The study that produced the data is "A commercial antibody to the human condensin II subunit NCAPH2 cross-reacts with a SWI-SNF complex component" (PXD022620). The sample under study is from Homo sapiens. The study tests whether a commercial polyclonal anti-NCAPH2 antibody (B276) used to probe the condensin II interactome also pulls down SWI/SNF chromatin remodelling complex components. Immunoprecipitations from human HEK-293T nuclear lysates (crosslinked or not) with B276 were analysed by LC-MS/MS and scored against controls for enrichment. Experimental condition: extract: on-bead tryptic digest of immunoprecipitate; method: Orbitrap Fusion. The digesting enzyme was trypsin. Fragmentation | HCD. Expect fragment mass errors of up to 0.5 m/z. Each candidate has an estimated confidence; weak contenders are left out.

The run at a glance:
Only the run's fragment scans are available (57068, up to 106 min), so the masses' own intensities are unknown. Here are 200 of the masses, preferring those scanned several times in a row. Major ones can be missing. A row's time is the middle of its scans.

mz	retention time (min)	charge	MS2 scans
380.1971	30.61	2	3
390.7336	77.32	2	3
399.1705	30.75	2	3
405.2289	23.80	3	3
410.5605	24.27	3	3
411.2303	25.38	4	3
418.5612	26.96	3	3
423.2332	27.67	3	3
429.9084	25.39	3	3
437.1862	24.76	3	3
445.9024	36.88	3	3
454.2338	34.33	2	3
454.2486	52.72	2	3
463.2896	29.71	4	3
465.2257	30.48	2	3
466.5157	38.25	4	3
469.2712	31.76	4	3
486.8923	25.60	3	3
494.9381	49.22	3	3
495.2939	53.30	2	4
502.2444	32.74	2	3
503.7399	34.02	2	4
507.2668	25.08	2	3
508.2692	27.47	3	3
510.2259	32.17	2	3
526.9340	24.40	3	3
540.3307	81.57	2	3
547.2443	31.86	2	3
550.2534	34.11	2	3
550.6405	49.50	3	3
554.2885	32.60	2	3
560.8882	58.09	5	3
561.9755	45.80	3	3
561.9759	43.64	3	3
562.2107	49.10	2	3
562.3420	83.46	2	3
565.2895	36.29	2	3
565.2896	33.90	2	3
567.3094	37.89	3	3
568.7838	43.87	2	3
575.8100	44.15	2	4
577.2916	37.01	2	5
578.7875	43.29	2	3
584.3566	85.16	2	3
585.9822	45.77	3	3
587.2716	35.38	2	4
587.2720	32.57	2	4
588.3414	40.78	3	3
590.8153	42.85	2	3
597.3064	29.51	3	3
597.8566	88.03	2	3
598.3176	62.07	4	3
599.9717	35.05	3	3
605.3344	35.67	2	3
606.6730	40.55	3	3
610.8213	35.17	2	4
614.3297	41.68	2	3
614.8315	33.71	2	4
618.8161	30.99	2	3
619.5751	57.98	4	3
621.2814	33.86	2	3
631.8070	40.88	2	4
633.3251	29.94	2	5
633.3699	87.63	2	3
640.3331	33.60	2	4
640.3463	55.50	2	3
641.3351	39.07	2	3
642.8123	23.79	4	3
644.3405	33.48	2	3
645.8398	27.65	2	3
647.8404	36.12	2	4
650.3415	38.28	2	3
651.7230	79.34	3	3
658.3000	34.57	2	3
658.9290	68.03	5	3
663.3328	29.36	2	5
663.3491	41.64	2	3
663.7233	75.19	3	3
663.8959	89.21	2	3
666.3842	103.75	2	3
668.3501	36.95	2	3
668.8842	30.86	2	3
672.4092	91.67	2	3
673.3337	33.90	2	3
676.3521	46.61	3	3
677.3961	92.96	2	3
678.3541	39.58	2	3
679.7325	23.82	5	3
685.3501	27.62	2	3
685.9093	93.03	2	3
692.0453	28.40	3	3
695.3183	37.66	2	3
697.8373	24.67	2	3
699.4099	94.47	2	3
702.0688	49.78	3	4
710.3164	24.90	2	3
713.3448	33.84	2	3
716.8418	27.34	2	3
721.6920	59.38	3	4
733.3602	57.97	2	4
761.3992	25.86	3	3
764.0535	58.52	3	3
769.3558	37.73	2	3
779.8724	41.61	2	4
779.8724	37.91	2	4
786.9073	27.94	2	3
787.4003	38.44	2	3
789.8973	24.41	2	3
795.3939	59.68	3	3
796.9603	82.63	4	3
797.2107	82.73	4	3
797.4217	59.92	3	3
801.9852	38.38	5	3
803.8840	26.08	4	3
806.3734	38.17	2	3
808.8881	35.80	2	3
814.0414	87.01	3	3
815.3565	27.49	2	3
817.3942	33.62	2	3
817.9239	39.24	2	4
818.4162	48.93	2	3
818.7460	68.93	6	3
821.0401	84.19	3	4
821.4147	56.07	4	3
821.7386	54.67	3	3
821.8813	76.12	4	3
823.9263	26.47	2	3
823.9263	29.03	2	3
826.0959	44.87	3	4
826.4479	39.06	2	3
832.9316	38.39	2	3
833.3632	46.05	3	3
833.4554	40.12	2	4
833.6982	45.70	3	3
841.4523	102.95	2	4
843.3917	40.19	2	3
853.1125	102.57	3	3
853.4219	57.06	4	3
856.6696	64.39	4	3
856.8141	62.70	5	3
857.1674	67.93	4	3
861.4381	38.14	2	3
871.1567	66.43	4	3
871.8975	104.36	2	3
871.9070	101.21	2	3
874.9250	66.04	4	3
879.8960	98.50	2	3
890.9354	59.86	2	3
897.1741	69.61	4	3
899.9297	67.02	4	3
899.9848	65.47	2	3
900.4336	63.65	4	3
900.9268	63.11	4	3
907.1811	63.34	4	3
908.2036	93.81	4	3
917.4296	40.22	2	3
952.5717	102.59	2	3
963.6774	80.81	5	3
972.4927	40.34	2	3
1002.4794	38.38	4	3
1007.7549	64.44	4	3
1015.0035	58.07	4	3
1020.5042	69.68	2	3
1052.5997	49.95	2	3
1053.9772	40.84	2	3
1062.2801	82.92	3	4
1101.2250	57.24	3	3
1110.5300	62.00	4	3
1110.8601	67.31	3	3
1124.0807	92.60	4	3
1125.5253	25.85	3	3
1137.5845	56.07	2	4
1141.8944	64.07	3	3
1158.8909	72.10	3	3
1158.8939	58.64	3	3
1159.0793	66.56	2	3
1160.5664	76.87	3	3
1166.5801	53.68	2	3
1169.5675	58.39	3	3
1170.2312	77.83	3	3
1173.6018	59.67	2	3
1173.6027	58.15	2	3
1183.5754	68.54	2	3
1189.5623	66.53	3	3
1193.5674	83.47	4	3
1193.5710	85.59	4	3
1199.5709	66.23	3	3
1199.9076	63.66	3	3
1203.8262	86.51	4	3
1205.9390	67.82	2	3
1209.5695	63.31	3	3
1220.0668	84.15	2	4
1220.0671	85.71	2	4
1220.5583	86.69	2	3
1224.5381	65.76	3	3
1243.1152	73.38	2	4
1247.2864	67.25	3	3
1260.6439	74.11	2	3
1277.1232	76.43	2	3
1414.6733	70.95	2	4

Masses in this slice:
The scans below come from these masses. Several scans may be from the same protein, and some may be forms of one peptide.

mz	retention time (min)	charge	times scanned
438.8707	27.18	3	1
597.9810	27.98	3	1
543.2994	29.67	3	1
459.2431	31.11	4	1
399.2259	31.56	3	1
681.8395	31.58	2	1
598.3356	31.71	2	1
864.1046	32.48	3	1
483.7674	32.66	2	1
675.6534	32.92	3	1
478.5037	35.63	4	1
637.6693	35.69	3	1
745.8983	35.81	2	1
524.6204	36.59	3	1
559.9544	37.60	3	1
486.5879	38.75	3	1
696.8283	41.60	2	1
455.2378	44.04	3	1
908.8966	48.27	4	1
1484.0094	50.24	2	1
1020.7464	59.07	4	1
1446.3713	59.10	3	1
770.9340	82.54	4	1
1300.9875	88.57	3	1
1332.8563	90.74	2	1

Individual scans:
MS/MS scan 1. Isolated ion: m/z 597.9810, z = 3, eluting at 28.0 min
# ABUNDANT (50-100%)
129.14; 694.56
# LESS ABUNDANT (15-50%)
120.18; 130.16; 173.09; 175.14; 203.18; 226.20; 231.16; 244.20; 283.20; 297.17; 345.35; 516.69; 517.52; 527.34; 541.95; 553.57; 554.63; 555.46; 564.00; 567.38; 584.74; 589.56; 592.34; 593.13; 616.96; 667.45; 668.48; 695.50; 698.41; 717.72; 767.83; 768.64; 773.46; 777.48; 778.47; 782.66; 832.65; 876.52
Matched peaks:
ion	m/z
y1	175.14
y7	777.48
y8	876.52
y11++	589.56
y13++	694.56
y14++	767.83
y15++	832.65
b3++	203.18
b6-H2O	698.41
parent-H2O+++	592.34
imm(F)	120.18
y7 isotope	778.47
Top candidate: KEFPITEAVGSDKTNR (prob. 0.90)

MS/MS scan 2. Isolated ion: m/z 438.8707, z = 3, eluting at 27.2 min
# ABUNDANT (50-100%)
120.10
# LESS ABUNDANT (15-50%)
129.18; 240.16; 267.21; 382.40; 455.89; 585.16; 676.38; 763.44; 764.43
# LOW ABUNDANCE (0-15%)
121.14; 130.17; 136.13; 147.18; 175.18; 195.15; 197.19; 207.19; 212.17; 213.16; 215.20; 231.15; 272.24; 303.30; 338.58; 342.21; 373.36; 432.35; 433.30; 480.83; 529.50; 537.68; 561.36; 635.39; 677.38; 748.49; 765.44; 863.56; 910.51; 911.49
Matched peaks:
ion	m/z
y1	147.18
y2	303.30
y3	432.35
y4	561.36
y5	676.38
y5++	338.58
y6	763.44
y6++	382.40
y7	910.51
y7++	455.89
y8++	529.50
b9++	585.16
y1-H2O	129.18
y6-H2O++	373.36
b2-H2O	240.16
imm(F)	120.10
y5 isotope	677.38
y6 isotope	764.43
y7 isotope	911.49
Top candidate: EQFFSDEERK (prob. 0.99)

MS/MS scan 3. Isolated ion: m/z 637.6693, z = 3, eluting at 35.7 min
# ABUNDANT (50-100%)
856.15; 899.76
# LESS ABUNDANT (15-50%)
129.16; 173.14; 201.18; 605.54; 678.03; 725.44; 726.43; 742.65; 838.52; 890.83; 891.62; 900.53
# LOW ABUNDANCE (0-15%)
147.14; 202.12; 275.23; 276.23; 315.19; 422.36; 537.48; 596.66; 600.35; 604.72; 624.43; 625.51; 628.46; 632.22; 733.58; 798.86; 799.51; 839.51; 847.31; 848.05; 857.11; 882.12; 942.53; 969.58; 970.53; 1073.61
Matched peaks:
ion	m/z
y1	147.14
y2	275.23
y3	422.36
y5	624.43
y6	725.44
y7	838.52
y8	969.58
y11++	678.03
y12++	742.65
y13++	798.86
y14++	856.15
y15++	899.76
y15+++	600.35
b2	201.18
b3	315.19
b8	942.53
b9	1073.61
y1-H2O	129.16
y12-H2O++	733.58
a2	173.14
b9++ or y4	537.48
y6 isotope	726.43
y7 isotope	839.51
Top candidate: ISNLEKEQMLTSDFKK (prob. 0.99)

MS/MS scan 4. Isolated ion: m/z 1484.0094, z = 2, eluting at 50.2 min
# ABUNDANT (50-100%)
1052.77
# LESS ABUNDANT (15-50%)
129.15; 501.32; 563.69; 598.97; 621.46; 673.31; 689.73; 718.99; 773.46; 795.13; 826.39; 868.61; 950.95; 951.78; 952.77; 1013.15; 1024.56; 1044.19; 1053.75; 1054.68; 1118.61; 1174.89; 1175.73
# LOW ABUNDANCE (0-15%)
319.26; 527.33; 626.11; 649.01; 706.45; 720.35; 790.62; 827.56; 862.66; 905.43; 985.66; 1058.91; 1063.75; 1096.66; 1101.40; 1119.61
Matched peaks: no ion series assigned
Top candidate: no reliable match

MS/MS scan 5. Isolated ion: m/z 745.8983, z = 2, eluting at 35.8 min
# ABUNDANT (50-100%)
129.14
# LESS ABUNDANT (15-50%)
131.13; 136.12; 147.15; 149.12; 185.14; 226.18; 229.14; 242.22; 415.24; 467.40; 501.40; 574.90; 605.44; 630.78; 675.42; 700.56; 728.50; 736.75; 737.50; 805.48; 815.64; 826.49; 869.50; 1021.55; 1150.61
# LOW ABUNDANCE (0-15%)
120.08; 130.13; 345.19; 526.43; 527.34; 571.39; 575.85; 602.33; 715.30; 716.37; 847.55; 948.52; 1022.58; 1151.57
Matched peaks:
ion	m/z
y7	805.48
y10	1150.61
b2	242.22
y5 or b5	571.39
y9 or b9	1021.55
parent-H2O++	736.75
imm(F)	120.08
y10 isotope	1151.57
Top candidate: KLVETDFSTPTPR (prob. 0.90)

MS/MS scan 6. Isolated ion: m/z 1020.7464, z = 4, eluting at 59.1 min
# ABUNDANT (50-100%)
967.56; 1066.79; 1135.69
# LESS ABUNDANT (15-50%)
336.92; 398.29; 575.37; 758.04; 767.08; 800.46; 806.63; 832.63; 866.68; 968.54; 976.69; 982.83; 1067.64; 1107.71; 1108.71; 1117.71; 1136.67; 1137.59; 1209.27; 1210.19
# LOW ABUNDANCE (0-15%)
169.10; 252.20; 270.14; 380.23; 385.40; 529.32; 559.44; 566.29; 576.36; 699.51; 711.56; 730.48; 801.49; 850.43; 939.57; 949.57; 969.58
Matched peaks:
ion	m/z
y4	566.29
y6	800.46
y9	1137.59
y11++	699.51
y18++	1066.79
y18+++	711.56
y21++	1209.27
y21+++	806.63
y22+++	850.43
y26+++	982.83
b5	575.37
b6++	336.92
b7++	385.40
b9	967.56
b11	1135.69
b15++	767.08
b16++	832.63
b9-H2O	949.57
a9	939.57
a11	1107.71
y14++ or b8	866.68
b5 isotope	576.36
y6 isotope	801.49
b9 isotope	968.54
b11 isotope	1136.67
Top candidate: RPSYAPPPTPAPATQMPSTPGFVGYNPYSHLAYNNYR (prob. 0.90)

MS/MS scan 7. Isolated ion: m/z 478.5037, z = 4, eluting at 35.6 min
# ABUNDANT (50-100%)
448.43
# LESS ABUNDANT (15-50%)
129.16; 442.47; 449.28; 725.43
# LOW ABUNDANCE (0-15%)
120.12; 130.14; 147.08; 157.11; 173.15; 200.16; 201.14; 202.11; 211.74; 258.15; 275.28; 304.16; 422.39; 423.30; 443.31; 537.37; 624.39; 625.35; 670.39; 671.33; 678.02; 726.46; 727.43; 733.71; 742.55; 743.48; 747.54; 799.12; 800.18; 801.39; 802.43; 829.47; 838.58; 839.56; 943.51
The same neutral mass as scan 3, at another charge and at about the same time. The peaks in common include scan 3's y2, y3, y5, y6, y7, y11++, y12++ and y13++.
Matched peaks:
ion	m/z
y1	147.08
y2	275.28
y3	422.39
y3++	211.74
y5	624.39
y6	725.43
y7	838.58
y11++	678.02
y12++	742.55
y13++	799.12
b2	201.14
y1-H2O	129.16
a2	173.15
imm(F)	120.12
y5 isotope	625.35
y6 isotope	726.46
y7 isotope	839.56
Top candidate: ISNLEKEQMLTSDFKK (prob. 0.99)

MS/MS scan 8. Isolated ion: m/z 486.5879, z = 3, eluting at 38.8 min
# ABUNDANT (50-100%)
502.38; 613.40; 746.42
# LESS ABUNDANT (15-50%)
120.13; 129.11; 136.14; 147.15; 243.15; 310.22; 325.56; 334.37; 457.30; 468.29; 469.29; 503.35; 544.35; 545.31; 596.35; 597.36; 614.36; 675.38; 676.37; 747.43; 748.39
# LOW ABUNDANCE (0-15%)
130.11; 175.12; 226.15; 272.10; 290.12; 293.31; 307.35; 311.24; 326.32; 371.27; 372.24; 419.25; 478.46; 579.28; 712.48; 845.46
Matched peaks:
ion	m/z
y1	147.15
y2	310.22
y3	457.30
y4	544.35
y5	675.38
y6	746.42
y7	845.46
b3	371.27
b4++	243.15
b5	613.40
b5++	307.35
b6	712.48
y1-H2O	129.11
y8-H2O++	478.46
b4-NH3	468.29
b5-NH3	596.35
imm(F)	120.13
imm(Y)	136.14
y4 isotope	545.31
b5-NH3 isotope	597.36
b5 isotope	614.36
y5 isotope	676.37
y6 isotope	747.43
Top candidate: KIENQVAMSFYK (prob. 0.99)

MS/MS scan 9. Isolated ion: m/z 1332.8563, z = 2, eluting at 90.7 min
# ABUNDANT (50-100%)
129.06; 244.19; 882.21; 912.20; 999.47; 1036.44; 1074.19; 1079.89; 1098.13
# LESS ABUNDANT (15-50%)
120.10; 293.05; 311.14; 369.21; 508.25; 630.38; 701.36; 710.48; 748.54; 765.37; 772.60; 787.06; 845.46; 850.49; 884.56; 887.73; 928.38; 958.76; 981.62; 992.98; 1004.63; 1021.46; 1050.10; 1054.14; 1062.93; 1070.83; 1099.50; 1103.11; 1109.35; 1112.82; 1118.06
Matched peaks: no ion series assigned
Top candidate: no peptide assigned

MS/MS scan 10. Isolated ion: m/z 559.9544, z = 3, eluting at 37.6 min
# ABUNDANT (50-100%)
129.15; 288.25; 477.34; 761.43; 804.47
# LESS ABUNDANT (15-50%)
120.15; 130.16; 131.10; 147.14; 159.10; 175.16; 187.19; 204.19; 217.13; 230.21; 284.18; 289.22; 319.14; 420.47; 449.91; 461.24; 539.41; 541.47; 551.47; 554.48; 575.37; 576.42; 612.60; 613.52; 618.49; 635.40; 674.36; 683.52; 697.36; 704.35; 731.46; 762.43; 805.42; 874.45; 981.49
Matched peaks:
ion	m/z
y1	147.14
y2	204.19
y3++	159.10
y5	461.24
y6	575.37
y6++	288.25
y7	704.35
y8	761.43
y9	874.45
b2	230.21
b7	804.47
y1-H2O	129.15
y2-NH3	187.19
imm(F)	120.15
y6 isotope	576.42
y8 isotope	762.43
b7 isotope	805.42
Top candidate: KTPFNTDLGENSGIGK (prob. 0.99)

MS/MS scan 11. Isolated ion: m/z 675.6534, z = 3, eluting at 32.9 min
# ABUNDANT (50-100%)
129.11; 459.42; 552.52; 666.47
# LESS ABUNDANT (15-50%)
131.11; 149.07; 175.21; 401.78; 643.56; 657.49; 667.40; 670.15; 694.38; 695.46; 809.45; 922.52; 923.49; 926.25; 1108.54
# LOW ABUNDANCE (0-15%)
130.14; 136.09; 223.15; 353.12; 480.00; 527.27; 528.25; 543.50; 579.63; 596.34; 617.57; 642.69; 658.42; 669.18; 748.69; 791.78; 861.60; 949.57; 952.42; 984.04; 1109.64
Matched peaks:
ion	m/z
y1	175.21
y5	694.38
y6	809.45
y7	922.52
y9	1108.54
b6++	401.78
b7++	459.42
b9++	552.52
b11++	666.47
b14++	861.60
b9-H2O++	543.50
b11-H2O++	657.49
a1	129.11
b15++ or y15-H2O++	926.25
imm(Y)	136.09
y5 isotope	695.46
y7 isotope	923.49
y9 isotope	1109.64
Top candidate: RRPYNDDADIDYINER (prob. 0.99)

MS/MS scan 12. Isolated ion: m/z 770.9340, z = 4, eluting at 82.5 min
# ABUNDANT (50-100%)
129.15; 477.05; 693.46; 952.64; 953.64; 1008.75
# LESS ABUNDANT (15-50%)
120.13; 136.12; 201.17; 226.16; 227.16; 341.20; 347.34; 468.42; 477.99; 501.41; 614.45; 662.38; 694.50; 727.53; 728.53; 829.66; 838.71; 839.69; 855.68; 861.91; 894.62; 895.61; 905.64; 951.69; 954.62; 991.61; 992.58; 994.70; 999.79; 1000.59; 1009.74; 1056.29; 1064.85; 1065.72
Matched peaks: no ion series assigned
Top candidate: none found

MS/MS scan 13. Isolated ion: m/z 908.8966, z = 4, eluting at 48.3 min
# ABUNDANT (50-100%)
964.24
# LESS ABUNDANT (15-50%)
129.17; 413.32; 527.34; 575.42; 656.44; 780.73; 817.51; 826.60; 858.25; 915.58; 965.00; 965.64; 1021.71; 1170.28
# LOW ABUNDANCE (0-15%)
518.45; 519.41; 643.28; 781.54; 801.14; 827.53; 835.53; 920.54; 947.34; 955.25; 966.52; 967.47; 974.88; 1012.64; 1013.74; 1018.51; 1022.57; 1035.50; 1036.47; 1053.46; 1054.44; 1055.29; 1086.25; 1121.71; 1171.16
Matched peaks:
ion	m/z
y5	519.41
y6	656.44
y8	915.58
y15++	858.25
y17++	964.24
y17+++	643.28
y18++	1021.71
y19++	1086.25
y20++	1121.71
y21++	1170.28
y21+++	780.73
b7	835.53
b9	1053.46
b9++	527.34
y18-H2O++	1012.64
b9-H2O	1035.50
b5 or y10++	575.42
b9 isotope	1054.44
Top candidate: MEKGEPYMSIQPAEDPDDYDDGFSMKHTATAR (prob. 0.90)

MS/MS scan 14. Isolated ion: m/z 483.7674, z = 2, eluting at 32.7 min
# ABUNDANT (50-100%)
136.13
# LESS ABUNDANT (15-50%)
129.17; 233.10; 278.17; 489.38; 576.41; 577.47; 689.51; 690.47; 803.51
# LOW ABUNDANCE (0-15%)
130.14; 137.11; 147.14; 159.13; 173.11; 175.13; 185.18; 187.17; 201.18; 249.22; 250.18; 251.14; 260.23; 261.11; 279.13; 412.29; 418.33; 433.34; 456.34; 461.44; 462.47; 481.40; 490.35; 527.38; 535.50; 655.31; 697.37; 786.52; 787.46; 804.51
Matched peaks:
ion	m/z
y1	147.14
y4	418.33
y5	489.38
y6	576.41
y7	689.51
y8	803.51
b2	278.17
y1-H2O	129.17
y8-NH3	786.52
b2-NH3	261.11
a2	250.18
y5 isotope	490.35
y6 isotope	577.47
y7 isotope	690.47
y8-NH3 isotope	787.46
y8 isotope	804.51
Top candidate: YNLSAGTIK (prob. 0.99)

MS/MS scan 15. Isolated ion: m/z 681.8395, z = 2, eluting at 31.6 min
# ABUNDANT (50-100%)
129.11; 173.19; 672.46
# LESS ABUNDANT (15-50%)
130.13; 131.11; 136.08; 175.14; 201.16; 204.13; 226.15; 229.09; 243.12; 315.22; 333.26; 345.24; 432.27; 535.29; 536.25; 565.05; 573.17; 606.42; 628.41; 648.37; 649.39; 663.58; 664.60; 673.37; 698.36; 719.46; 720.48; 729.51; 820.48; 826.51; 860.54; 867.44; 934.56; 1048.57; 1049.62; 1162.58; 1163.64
Matched peaks:
ion	m/z
y2	204.13
y3	333.26
y4	432.27
y5	535.29
y6	648.37
y7	719.46
y8	820.48
y9	934.56
y10	1048.57
y11	1162.58
b2	201.16
b3	315.22
y1-H2O	129.11
b7-NH3	698.36
a2	173.19
parent-H2O++	672.46
y5 isotope	536.25
y7 isotope	720.48
y11 isotope	1163.64
Top candidate: SINNNTAICVEGK (prob. 0.90)

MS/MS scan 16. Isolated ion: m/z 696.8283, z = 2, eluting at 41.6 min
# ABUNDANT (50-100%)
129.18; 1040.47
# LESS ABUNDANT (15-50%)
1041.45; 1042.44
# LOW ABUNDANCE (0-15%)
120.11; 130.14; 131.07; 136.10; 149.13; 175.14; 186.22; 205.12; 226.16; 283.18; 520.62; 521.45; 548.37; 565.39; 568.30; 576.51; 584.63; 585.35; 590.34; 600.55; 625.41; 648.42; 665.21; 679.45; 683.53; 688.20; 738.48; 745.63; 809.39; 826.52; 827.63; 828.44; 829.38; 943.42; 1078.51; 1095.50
Matched peaks:
ion	m/z
y1	175.14
y4	568.30
y6	828.44
y7	943.42
y8	1040.47
b5	565.39
b5-NH3	548.37
parent-H2O++	688.20
imm(Y)	136.10
y6 isotope	829.38
y8 isotope	1041.45
Top candidate: [Gln->pyro-Glu]-QIKPDMETYER (prob. 0.99)

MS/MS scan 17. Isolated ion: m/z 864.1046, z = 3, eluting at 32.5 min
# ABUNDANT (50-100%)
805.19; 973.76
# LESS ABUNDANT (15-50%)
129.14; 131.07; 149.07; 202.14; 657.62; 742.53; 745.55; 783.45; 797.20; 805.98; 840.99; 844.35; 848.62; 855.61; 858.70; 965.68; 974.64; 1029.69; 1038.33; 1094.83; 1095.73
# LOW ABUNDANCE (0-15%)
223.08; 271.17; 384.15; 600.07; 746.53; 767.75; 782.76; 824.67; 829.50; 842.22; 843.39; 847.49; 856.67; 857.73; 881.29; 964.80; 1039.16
Matched peaks:
ion	m/z
y6	742.53
y7	843.39
y14++	797.20
y17++	973.76
y18++	1038.33
y19++	1094.83
b2	202.14
y1-H2O	129.14
b3-H2O	271.17
b4-H2O	384.15
Top candidate: NSSLLEPQKSGNNETFTPNRVEK via the M+1 peak (prob. 0.90)

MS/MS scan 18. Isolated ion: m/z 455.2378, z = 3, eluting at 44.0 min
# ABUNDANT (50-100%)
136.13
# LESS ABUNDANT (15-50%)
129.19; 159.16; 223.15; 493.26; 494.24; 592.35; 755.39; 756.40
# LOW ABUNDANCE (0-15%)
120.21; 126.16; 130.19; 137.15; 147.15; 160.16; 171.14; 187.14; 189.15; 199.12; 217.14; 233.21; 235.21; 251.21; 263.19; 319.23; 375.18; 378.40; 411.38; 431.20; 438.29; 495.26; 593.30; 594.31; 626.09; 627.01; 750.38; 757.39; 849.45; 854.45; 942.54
Matched peaks:
ion	m/z
y1	147.15
y6	750.38
y7	849.45
y11++	626.09
b2	217.14
y1-H2O	129.19
b2-H2O	199.12
a2	189.15
Top candidate: LCGLKVEVDMEK (prob. 0.90)

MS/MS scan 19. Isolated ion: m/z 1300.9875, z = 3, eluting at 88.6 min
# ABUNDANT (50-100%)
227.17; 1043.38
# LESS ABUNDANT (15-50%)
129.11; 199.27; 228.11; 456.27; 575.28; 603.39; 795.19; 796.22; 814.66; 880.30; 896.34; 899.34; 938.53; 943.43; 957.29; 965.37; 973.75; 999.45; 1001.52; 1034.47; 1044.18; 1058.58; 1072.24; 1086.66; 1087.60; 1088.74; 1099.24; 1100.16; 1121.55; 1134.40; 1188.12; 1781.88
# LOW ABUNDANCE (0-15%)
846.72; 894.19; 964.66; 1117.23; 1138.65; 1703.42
Matched peaks:
ion	m/z
y4	456.27
y5	603.39
y10	1086.66
y15++	814.66
y19++	1043.38
y32+++	1188.12
b2	227.17
b9	1001.52
b17++	957.29
y1-H2O	129.11
a2	199.27
Top candidate: ILLPSFQDSEDDDDILPNMDKNPTTPSSVIFPLVK (prob. 0.90)

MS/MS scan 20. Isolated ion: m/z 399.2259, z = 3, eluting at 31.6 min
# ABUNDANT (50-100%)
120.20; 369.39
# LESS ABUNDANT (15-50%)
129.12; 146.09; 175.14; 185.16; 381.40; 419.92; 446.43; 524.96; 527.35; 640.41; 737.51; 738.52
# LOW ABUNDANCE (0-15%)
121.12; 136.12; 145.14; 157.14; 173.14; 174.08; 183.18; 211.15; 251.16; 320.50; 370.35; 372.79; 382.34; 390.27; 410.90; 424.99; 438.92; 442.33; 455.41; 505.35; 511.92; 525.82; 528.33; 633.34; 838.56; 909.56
Matched peaks:
ion	m/z
y1	175.14
y4	527.35
y5	640.41
y6	737.51
y6++	369.39
y7	838.56
y7++	419.92
y8	909.56
y8++	455.41
y1-H2O	157.14
y7-H2O++	410.90
y8-H2O++	446.43
b7-H2O++	390.27
a1	146.09
y4 isotope	528.33
y6 isotope	738.52
Top candidate: [Acetyl]-MIATPLKHSR (prob. 0.99)

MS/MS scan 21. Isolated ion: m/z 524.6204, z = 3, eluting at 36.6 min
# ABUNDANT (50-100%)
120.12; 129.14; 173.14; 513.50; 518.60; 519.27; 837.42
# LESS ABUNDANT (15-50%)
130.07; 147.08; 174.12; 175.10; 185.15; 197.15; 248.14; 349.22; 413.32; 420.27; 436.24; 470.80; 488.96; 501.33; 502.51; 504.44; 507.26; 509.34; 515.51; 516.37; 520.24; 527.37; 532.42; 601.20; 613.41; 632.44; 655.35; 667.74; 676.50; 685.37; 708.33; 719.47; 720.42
Matched peaks:
ion	m/z
y1	147.08
y2	248.14
y3	349.22
y3++	175.10
y4	420.27
y5	519.27
y6	632.44
y7	719.47
y9++	488.96
y10++	532.42
y11++	601.20
b4	509.34
b8++	470.80
b9++	527.37
y1-H2O	129.14
y5-H2O	501.33
a2	197.15
parent-H2O+++	518.60
imm(F)	120.12
y5 isotope	520.24
Top candidate: [Gln->pyro-Glu]-QIFHSKESIVATTK (prob. 0.99)

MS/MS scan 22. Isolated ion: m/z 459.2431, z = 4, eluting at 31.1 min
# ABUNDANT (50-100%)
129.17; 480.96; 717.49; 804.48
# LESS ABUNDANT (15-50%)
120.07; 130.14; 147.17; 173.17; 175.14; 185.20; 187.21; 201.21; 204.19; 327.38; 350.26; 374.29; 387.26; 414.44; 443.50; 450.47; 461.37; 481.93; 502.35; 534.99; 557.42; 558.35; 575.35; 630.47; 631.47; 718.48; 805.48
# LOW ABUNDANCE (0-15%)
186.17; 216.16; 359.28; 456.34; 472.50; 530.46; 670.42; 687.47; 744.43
Relative to scan 10, this peptide measures about 156.10 Da heavier. Recurring here: that scan's y1, y2, y5 and y6.
Matched peaks:
ion	m/z
y1	147.17
y2	204.19
y4	374.29
y5	461.37
y6	575.35
b6	744.43
b8++	480.96
y2-NH3	187.21
y6-NH3	558.35
a1 or y1-H2O	129.17
b5 or b11++	630.47
b12++ or y7-NH3	687.47
imm(F)	120.07
Top candidate: RKTPFNTDLGENSGIGK (prob. 0.99)

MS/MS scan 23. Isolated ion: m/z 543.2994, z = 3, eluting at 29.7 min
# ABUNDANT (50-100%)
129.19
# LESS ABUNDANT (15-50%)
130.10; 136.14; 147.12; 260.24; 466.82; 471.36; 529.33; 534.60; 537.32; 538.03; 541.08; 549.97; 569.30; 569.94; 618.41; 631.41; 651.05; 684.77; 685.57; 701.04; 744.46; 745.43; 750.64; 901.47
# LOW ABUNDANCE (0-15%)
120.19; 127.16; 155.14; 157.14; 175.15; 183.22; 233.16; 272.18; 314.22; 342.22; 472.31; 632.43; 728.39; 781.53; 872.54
Matched peaks:
ion	m/z
y1	147.12
y2	260.24
y7	744.46
y8	872.54
y12++	701.04
y13++	750.64
b4	529.33
b12++	684.77
y1-H2O	129.19
y5-NH3	569.30
b10-H2O++	569.94
b11-H2O++	618.41
y7 isotope	745.43
Top candidate: KVWDQVKASNPDLK (prob. 0.99)

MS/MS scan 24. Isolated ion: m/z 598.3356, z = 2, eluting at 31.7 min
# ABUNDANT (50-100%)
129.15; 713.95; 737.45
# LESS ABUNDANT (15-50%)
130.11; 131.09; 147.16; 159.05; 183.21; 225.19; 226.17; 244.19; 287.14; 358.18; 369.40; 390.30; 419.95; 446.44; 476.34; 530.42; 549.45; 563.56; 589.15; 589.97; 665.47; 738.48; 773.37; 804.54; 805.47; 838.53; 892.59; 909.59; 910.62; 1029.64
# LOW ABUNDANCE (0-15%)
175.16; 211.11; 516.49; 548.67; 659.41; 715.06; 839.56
Same neutral mass as scan 20, at another charge and at about the same time. The peaks in common include scan 20's y1, y6, y6++, y7, y7++ and y8.
Matched peaks:
ion	m/z
y1	175.16
y6	737.45
y6++	369.40
y7	838.53
y7++	419.95
y8	909.59
b2	287.14
b3	358.18
y2-H2O	244.19
y8-H2O++	446.44
parent-H2O++	589.15
y6 isotope	738.48
y7 isotope	839.56
y8 isotope	910.62
Top candidate: [Acetyl]-MIATPLKHSR (prob. 0.90)

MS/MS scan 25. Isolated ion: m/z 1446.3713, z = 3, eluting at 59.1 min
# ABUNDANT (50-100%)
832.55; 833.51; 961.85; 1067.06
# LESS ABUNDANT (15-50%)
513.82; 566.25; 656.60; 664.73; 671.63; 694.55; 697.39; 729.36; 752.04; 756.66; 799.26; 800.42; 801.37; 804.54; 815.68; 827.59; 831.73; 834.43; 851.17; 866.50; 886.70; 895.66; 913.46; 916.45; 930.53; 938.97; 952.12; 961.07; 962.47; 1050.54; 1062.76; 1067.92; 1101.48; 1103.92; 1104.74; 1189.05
Relative to scan 6, the neutral mass is about 257.14 Da heavier. The peaks in common include scan 6's y4 and y6. Moved by the same mass, divided by the ion's charge: that scan's b5 to 832.55 (b7 here), b7++ to 513.82 (b9++ here), b15++ to 895.66 (b17++ here), b16++ to 961.07 (b18++ here).
Matched peaks:
ion	m/z
y4	566.25
y5	729.36
y6	800.42
y7	913.46
y8	1050.54
y12++	756.66
y14++	866.50
b7	832.55
b9++	513.82
b16++	831.73
b17++	895.66
b18++	961.07
b21++	1103.92
Top candidate: [Acetyl]-SKRPSYAPPPTPAPATQMPSTPGFVGYNPYSHLAYNNYR (prob. 0.90)

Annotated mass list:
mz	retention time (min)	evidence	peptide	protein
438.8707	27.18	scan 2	EQFFSDEERK	MIS18BP1
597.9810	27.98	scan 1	KEFPITEAVGSDKTNR	MIS18BP1
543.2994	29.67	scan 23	KVWDQVKASNPDLK	SMARCE1
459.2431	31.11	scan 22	RKTPFNTDLGENSGIGK	MIS18BP1
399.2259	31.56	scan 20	[Acetyl]-MIATPLKHSR	MIS18BP1
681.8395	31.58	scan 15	SINNNTAICVEGK	MIS18BP1
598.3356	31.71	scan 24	[Acetyl]-MIATPLKHSR	MIS18BP1
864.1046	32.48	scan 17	NSSLLEPQKSGNNETFTPNRVEK via the M+1 peak	MIS18BP1
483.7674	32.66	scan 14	YNLSAGTIK	MIS18BP1
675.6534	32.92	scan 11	RRPYNDDADIDYINER	SYF2
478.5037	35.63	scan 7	ISNLEKEQMLTSDFKK	MIS18BP1
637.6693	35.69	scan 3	ISNLEKEQMLTSDFKK	MIS18BP1
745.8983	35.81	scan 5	KLVETDFSTPTPR	MIS18BP1
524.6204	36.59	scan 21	[Gln->pyro-Glu]-QIFHSKESIVATTK	MIS18BP1
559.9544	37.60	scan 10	KTPFNTDLGENSGIGK	MIS18BP1
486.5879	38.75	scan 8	KIENQVAMSFYK	MIS18BP1
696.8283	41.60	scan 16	[Gln->pyro-Glu]-QIKPDMETYER	SYF2
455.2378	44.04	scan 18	LCGLKVEVDMEK	SMARCE1
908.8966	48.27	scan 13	MEKGEPYMSIQPAEDPDDYDDGFSMKHTATAR	SMARCE1
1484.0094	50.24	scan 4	unknown	-
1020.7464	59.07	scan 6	RPSYAPPPTPAPATQMPSTPGFVGYNPYSHLAYNNYR	SMARCE1
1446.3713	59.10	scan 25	[Acetyl]-SKRPSYAPPPTPAPATQMPSTPGFVGYNPYSHLAYNNYR	SMARCE1
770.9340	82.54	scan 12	unknown	-
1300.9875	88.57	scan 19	ILLPSFQDSEDDDDILPNMDKNPTTPSSVIFPLVK	MIS18BP1
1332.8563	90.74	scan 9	unknown	-

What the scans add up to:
- Scans 1, 2, 3, 5, 7, 8, 10, 14, 15, 17, 19, 20, 21, 22 and 24: 13 peptides of Mis18-binding protein 1 (MIS18BP1, Q6P0N0). These scans cover residues 1-10, 133-155, 249-262, 392-404, 630-639, 668-676, 728-743, 753-764, 850-865, 1000-1034 and 1079-1108 of its 1132 residues.
- Scans 6, 13, 18, 23 and 25: 5 peptides of SWI/SNF-related matrix-associated actin-dependent regulator of chromatin subfamily E member 1 (SMARCE1, Q969G3). These scans cover residues 2-40, 79-92, 164-195 and 273-284 of its 411 residues.
- Scans 11 and 16: 2 peptides of Pre-mRNA-splicing factor SYF2 (SYF2, O95926). These scans cover residues 141-151 and 199-214 of its 243 residues.